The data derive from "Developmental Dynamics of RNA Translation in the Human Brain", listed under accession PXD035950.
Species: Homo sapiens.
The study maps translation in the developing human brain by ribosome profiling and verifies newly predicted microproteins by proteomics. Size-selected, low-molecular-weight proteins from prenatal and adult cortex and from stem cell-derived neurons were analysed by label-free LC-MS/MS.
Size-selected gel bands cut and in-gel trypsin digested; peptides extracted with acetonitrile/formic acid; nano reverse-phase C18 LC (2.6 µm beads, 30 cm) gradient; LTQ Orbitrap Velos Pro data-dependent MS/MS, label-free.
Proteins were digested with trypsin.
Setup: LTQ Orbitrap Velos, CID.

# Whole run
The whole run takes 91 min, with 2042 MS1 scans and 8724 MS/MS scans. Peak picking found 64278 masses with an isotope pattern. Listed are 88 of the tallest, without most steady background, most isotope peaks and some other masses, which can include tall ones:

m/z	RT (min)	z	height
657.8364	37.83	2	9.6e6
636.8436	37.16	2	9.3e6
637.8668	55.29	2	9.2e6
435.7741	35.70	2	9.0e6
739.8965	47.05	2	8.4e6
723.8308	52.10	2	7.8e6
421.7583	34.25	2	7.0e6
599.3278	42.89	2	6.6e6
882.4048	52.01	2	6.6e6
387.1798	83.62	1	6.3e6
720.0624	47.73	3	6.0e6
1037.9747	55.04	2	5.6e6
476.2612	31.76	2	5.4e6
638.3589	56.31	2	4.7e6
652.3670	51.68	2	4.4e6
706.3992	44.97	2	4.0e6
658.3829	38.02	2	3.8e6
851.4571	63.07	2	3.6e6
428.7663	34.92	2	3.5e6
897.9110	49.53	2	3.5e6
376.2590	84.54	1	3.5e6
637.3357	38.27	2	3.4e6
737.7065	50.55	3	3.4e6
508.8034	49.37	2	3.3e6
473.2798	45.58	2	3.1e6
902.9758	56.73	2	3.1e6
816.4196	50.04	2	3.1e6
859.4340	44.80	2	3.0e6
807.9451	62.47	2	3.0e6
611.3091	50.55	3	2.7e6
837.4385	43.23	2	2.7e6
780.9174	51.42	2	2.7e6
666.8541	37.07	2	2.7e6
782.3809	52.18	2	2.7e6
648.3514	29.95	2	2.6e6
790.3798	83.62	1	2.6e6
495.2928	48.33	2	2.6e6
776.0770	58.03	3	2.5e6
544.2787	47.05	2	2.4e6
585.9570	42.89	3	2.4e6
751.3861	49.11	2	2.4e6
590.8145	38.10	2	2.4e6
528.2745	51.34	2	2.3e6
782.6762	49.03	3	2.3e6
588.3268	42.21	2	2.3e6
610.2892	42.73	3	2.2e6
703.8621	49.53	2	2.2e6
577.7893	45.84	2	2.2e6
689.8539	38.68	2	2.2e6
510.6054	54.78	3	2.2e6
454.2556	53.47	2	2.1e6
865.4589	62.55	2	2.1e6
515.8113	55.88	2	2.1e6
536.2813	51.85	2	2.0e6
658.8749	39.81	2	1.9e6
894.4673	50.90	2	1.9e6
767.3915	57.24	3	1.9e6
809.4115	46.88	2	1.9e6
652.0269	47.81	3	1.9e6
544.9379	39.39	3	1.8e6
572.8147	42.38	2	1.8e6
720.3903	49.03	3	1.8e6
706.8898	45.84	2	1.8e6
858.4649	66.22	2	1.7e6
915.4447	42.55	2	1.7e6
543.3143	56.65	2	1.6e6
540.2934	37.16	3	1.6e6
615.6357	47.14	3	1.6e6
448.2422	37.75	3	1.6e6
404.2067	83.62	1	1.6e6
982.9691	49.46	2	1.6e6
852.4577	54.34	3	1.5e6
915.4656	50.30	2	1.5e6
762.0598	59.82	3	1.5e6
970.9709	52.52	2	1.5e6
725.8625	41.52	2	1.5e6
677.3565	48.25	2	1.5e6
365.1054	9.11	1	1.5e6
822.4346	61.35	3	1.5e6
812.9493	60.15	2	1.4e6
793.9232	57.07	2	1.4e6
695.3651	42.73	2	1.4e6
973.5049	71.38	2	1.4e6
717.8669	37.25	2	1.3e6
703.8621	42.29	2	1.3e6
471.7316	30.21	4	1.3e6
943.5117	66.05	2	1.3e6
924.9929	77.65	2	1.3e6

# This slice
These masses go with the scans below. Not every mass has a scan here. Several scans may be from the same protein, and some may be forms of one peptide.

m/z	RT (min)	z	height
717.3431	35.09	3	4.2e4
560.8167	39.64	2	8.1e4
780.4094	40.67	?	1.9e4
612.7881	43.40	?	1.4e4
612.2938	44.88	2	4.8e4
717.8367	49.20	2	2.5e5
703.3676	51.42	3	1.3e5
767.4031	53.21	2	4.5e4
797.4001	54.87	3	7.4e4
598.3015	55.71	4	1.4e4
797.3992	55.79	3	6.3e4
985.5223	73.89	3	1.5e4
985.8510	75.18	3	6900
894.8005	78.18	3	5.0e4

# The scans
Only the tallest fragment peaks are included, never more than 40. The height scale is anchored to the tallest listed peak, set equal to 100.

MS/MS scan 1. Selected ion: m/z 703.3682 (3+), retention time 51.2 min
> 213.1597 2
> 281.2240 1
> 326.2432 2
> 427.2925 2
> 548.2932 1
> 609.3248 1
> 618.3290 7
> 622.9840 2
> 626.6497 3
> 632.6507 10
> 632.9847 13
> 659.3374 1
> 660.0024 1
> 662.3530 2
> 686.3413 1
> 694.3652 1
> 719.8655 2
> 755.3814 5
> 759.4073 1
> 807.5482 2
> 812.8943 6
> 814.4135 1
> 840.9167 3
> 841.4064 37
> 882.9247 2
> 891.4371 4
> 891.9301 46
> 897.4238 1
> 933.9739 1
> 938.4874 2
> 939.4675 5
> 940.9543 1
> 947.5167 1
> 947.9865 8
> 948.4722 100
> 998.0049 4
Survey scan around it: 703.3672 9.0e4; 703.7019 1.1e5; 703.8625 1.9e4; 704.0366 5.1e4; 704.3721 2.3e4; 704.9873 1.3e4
ID: IVITGDADIDHDQALAQ[Deamidated]AIK - low, 45%; alternatively IVITGDADIDHDQ[Deamidated]ALAQAIK - low, 40%; alternatively another sequence or form - very low, 15%
Positional isomers that this scan does not fully resolve.
Identified fragments (best match): 213.1597 (b2) | 326.2432 (b3) | 427.2925 (b4) | 548.2932 (y10^2) | 632.6507 (y18^3) | 632.9847 (y18^3+i) | 662.3530 (y12^2) | 719.8655 (y13^2) | 755.3814 (y14^2) | 812.8943 (y15^2) | 841.4064 (y16^2) | 882.9247 (y17-H2O^2) | 891.9301 (y17^2) | 939.4675 (y18-H2O^2) | 948.4722 (y18^2) | 998.0049 (y19^2)

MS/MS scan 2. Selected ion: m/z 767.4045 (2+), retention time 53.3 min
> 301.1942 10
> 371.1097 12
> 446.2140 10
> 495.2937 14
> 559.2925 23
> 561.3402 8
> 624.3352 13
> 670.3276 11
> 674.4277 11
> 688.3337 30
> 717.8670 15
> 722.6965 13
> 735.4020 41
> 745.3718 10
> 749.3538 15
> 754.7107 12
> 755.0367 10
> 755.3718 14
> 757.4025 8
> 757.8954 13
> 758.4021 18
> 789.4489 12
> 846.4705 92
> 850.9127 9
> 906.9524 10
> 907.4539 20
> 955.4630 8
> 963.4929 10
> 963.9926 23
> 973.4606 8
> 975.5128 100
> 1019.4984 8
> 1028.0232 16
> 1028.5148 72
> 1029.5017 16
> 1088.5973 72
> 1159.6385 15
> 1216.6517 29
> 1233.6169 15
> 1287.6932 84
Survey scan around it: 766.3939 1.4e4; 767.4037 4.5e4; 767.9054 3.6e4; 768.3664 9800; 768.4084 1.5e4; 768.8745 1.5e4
ID: VM[Oxidation]AGALEGDLFIGPK - low, 50%; alternatively VM[Oxidation]AGALEGDIFIGPK - low, 50%
Leucine and isoleucine cannot be told apart here.
Identified fragments (best match): 495.2937 (b6-CH4SO) | 559.2925 (b6) | 561.3402 (y5) | 624.3352 (b7-CH4SO) | 670.3276 (b7-H2O) | 674.4277 (y6) | 688.3337 (b7) | 717.8670 (y14^2) | 735.4020 (precursor-CH4SO^2) | 758.4021 (precursor-H2O^2) | 789.4489 (y7) | 846.4705 (y8) | 955.4630 (b10-H2O) | 973.4606 (b10) | 975.5128 (y9) | 1088.5973 (y10) | 1159.6385 (y11) | 1216.6517 (y12) | 1233.6169 (b12) | 1287.6932 (y13)

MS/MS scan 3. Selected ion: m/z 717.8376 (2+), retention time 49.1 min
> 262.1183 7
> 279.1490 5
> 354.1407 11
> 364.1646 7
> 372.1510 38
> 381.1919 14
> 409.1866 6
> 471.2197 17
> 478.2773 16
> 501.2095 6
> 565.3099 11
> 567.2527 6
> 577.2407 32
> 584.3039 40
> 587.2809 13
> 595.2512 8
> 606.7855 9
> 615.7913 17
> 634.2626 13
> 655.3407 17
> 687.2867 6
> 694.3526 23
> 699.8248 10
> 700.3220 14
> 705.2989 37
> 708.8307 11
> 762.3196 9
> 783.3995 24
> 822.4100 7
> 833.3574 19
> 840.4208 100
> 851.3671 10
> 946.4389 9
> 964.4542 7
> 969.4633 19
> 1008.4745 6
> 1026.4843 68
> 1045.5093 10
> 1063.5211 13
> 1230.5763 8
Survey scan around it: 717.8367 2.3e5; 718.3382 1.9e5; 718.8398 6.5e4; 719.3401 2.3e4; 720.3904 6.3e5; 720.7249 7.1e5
ID: GFGFGQ[Deamidated]GAGALVHSE - high, 99%
Identified fragments: 262.1183 (b3) | 354.1407 (y3-H2O) | 372.1510 (y3) | 381.1919 (a4) | 409.1866 (b4) | 471.2197 (y4) | 567.2527 (a6) | 577.2407 (b6-H2O) | 584.3039 (y5) | 587.2809 (y12^2) | 595.2512 (b6) | 606.7855 (y13-H2O^2) | 615.7913 (y13^2) | 634.2626 (b7-H2O) | 655.3407 (y6) | 694.3526 (y7-H2O) | 705.2989 (b8-H2O) | 708.8307 (precursor-H2O^2) | 762.3196 (b9-H2O) | 783.3995 (y8) | 822.4100 (y9-H2O) | 833.3574 (b10-H2O) | 840.4208 (y9) | 851.3671 (b10) | 946.4389 (b11-H2O) | 964.4542 (b11) | 969.4633 (y10) | 1008.4745 (y11-H2O) | 1026.4843 (y11) | 1045.5093 (b12-H2O) | 1063.5211 (b12) | 1230.5763 (y13)

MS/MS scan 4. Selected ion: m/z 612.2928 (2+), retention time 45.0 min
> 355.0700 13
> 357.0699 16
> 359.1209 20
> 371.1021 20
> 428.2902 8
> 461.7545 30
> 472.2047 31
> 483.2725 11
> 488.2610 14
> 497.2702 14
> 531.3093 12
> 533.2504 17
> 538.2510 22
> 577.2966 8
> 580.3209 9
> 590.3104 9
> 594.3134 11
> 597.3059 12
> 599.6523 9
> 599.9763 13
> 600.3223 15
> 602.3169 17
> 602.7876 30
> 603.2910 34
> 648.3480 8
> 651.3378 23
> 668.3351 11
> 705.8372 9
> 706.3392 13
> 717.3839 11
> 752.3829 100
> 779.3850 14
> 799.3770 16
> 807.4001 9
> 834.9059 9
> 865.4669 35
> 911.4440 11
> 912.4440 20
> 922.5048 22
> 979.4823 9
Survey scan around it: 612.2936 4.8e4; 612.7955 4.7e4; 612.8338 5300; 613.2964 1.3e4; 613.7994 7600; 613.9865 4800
ID: DDQITLDEFK - high, 99%
Identified fragments: 359.1209 (b3) | 472.2047 (b4) | 488.2610 (y8-H2O^2) | 497.2702 (y8^2) | 538.2510 (y4) | 603.2910 (precursor-H2O^2) | 651.3378 (y5) | 752.3829 (y6) | 865.4669 (y7)

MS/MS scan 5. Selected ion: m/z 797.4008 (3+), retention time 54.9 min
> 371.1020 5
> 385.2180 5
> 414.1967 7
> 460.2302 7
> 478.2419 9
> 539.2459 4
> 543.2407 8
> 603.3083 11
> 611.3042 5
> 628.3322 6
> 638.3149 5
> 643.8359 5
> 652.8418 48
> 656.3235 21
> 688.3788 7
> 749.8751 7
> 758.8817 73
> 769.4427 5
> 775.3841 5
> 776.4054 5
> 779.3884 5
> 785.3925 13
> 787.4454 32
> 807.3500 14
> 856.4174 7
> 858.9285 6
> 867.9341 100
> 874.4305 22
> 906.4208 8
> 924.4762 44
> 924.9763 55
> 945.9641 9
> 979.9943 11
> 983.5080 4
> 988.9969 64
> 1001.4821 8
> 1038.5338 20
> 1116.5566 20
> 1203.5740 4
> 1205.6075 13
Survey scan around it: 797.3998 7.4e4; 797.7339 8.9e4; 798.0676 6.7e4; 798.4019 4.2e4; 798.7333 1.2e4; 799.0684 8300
ID: GGAEVQ[Deamidated]IFAPDVPQMHVIDHTK - fairly high, 90%
Identified fragments: 385.2180 (y3) | 414.1967 (b5) | 543.2407 (b6) | 603.3083 (y10^2) | 628.3322 (a7) | 638.3149 (b7-H2O) | 643.8359 (y11-H2O^2) | 652.8418 (y11^2) | 656.3235 (b7) | 749.8751 (y13-H2O^2) | 758.8817 (y13^2) | 856.4174 (b9-H2O) | 858.9285 (y15-H2O^2) | 867.9341 (y15^2) | 874.4305 (b9) | 924.4762 (y16^2) | 924.9763 (y16^2+i) | 979.9943 (y17-H2O^2) | 988.9969 (y17^2) | 1038.5338 (y18^2) | 1205.6075 (y10)

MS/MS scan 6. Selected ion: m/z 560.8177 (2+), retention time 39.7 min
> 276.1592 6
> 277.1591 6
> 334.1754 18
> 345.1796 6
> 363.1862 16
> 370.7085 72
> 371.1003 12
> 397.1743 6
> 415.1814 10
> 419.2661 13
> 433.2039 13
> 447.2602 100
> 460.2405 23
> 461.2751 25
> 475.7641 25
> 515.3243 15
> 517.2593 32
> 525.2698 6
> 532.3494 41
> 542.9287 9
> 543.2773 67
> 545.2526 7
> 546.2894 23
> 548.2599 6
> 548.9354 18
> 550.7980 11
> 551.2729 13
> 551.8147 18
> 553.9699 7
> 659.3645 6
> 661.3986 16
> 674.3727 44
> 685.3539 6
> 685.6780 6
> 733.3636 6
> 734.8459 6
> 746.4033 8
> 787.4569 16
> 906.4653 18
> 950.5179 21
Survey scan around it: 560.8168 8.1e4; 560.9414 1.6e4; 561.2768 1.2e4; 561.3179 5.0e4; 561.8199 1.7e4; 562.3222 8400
ID: AVYLITPSEK - high, 99%
Identified fragments: 276.1592 (y2) | 334.1754 (b3) | 345.1796 (y3-H2O) | 363.1862 (y3) | 415.1814 (internal TPSE) | 419.2661 (a4) | 447.2602 (b4) | 460.2405 (y4) | 475.7641 (y8^2) | 543.2773 (y5-H2O) | 551.8147 (precursor-H2O^2) | 661.3986 (b6) | 674.3727 (y6) | 787.4569 (y7) | 950.5179 (y8)

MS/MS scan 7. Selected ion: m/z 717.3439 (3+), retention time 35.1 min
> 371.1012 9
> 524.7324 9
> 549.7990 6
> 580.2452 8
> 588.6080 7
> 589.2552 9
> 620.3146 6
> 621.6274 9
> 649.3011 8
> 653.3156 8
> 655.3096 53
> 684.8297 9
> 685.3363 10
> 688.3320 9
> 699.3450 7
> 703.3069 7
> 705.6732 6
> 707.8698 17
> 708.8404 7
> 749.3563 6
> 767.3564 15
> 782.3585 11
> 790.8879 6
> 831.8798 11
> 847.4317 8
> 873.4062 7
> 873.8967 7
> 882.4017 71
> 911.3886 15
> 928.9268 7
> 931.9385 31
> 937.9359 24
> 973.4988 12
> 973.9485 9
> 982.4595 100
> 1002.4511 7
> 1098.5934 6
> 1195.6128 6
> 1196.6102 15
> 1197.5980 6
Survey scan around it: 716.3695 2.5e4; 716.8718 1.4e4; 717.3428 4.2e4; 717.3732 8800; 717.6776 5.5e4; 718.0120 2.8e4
ID: SVTVTQ[Deamidated]KVEEHEETFEEK - high, 99%
Identified fragments: 524.7324 (y8^2) | 580.2452 (y9-H2O^2) | 589.2552 (y9^2) | 620.3146 (b11^2) | 621.6274 (y15^3) | 653.3156 (y5) | 655.3096 (y16^3) | 684.8297 (b12^2) | 685.3363 (b12^2+i) | 688.3320 (y17^3) | 703.3069 (y11^2) | 749.3563 (b13^2) | 767.3564 (y12^2) | 782.3585 (y6) | 790.8879 (b14-H2O^2) | 831.8798 (y13^2) | 873.4062 (b15^2) | 873.8967 (y14-NH3^2) | 882.4017 (y14^2) | 911.3886 (y7) | 928.9268 (b16-H2O^2) | 931.9385 (y15^2) | 937.9359 (b16^2) | 973.9485 (y16-NH3^2) | 982.4595 (y16^2) | 1002.4511 (b17^2)

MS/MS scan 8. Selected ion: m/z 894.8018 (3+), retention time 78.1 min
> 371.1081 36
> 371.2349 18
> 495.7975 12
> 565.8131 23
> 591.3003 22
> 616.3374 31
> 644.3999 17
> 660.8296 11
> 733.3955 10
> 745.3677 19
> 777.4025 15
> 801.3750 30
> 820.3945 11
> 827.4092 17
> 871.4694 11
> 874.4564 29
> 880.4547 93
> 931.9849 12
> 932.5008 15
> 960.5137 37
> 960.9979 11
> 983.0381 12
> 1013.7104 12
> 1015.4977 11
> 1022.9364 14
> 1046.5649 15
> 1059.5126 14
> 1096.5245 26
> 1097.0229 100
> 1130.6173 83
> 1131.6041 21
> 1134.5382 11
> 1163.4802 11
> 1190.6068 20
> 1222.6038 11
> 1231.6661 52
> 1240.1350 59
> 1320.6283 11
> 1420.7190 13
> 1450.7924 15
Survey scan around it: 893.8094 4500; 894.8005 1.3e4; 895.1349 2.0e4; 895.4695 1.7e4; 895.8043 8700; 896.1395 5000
ID: YVWAATAGGVFQSITPIEIDM[Oxidation]IVGK - low, 60%; alternatively another sequence or form - low, 40%
Identified fragments: 565.8131 (y10^2) | 591.3003 (b5) | 616.3374 (y11^2) | 745.3677 (b7-H2O) | 820.3945 (b8) | 960.5137 (y18^2) | 1046.5649 (y20^2) | 1130.6173 (y10) | 1231.6661 (y11) | 1320.6283 (b13-H2O)

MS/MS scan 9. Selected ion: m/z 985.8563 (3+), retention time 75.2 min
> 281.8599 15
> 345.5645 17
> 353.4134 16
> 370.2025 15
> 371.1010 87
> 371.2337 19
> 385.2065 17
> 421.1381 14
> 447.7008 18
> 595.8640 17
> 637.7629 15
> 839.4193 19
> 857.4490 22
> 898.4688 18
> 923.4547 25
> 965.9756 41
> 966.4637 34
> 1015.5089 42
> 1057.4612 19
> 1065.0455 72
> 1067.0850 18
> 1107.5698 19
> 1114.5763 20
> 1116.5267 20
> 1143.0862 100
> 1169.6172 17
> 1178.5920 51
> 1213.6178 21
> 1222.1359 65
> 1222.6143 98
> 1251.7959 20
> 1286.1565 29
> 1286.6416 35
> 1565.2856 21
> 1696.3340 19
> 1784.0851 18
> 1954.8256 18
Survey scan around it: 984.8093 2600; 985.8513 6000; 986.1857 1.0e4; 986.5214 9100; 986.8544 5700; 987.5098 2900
ID: ISALQSAGVVVSMSPAQ[Deamidated]LGTTIYKEFEK - medium, 70%; alternatively another sequence or form - very low, 30%
Identified fragments: 965.9756 (y17^2) | 1015.5089 (y18^2) | 1065.0455 (y19^2) | 1114.5763 (y20^2) | 1143.0862 (y21^2) | 1178.5920 (y22^2) | 1213.6178 (y23-NH3^2) | 1222.1359 (y23^2) | 1286.1565 (y24^2)

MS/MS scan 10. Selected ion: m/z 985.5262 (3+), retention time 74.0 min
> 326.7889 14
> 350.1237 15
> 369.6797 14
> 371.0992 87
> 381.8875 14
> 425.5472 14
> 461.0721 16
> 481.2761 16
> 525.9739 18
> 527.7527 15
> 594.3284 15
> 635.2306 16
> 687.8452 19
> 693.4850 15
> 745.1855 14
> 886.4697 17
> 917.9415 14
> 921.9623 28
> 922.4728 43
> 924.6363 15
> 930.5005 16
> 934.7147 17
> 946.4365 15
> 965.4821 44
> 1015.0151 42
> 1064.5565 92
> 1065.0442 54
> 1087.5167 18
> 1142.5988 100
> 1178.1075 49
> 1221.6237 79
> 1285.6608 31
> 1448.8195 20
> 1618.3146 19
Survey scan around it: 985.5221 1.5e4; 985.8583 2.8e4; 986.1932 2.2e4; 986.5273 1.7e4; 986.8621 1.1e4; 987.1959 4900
ID: ISALQSAGVVVSMSPAQLGTTIYKEFEK - fairly high, 90%
Identified fragments: 921.9623 (y16^2) | 965.4821 (y17^2) | 1015.0151 (y18^2) | 1064.5565 (y19^2) | 1142.5988 (y21^2) | 1178.1075 (y22^2) | 1221.6237 (y23^2) | 1285.6608 (y24^2)

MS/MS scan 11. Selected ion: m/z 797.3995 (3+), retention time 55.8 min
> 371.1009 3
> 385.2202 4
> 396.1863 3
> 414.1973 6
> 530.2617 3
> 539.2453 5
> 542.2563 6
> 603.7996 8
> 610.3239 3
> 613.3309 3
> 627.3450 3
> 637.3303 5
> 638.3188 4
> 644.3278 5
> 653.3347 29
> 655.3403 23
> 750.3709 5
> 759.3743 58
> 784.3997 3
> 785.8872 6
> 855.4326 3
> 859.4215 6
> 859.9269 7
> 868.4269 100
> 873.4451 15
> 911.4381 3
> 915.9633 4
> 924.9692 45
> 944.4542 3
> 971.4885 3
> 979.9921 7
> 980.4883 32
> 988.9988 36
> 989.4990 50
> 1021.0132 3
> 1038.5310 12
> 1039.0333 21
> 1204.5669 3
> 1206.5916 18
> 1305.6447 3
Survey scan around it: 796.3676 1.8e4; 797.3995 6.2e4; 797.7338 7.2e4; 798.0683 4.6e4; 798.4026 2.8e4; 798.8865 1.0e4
Same precursor as scan 5. A modification may sit on another residue here, which would move the fragments between the two sites. Shared peaks include scan 5's b5, y3, y17^2 and y18^2.
ID: GGAEVQIFAPDVPQ[Deamidated]MHVIDHTK - fairly high, 85%; alternatively another sequence or form - very low, 15%
Identified fragments: 385.2202 (y3) | 396.1863 (b5-H2O) | 414.1973 (b5) | 542.2563 (b6) | 603.7996 (y10^2) | 613.3309 (y5) | 627.3450 (a7) | 637.3303 (b7-H2O) | 638.3188 (b7-NH3) | 644.3278 (y11-H2O^2) | 653.3347 (y11^2) | 655.3403 (b7) | 750.3709 (y13-H2O^2) | 759.3743 (y13^2) | 784.3997 (b8-H2O) | 785.8872 (y14-H2O^2) | 855.4326 (b9-H2O) | 859.4215 (y15-H2O^2) | 859.9269 (y15-H2O^2+i) | 868.4269 (y15^2) | 873.4451 (b9) | 915.9633 (y16-H2O^2) | 924.9692 (y16^2) | 979.9921 (y17-H2O^2) | 980.4883 (y8) | 988.9988 (y17^2) | 989.4990 (y17^2+i) | 1038.5310 (y18^2) | 1039.0333 (y18^2+i) | 1206.5916 (y10)

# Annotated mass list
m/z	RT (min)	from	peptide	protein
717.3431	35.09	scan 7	SVTVTQ[Deamidated]KVEEHEETFEEK	NEFM
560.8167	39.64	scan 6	AVYLITPSEK	STXBP1
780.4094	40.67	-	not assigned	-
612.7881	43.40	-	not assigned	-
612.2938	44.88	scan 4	DDQITLDEFK	VSNL1
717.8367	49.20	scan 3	GFGFGQ[Deamidated]GAGALVHSE	CSRP1
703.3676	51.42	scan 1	IVITGDADIDHDQALAQ[Deamidated]AIK (site uncertain)	EPB41L3
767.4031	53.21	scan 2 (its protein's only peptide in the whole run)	VM[Oxidation]AGALEGDLFIGPK (I or L uncertain)	ACTR1B (or a close relative) (rests on one peptide)
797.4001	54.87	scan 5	GGAEVQ[Deamidated]IFAPDVPQMHVIDHTK	GATD3
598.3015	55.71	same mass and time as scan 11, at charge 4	GGAEVQIFAPDVPQ[Deamidated]MHVIDHTK	GATD3
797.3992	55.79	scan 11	GGAEVQIFAPDVPQ[Deamidated]MHVIDHTK	GATD3
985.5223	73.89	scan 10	ISALQSAGVVVSMSPAQLGTTIYKEFEK	SUCLG1
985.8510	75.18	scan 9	ISALQSAGVVVSMSPAQ[Deamidated]LGTTIYKEFEK (uncertain)	SUCLG1, if the peptide is right
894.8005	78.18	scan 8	YVWAATAGGVFQSITPIEIDM[Oxidation]IVGK (uncertain)	PFN2, if the peptide is right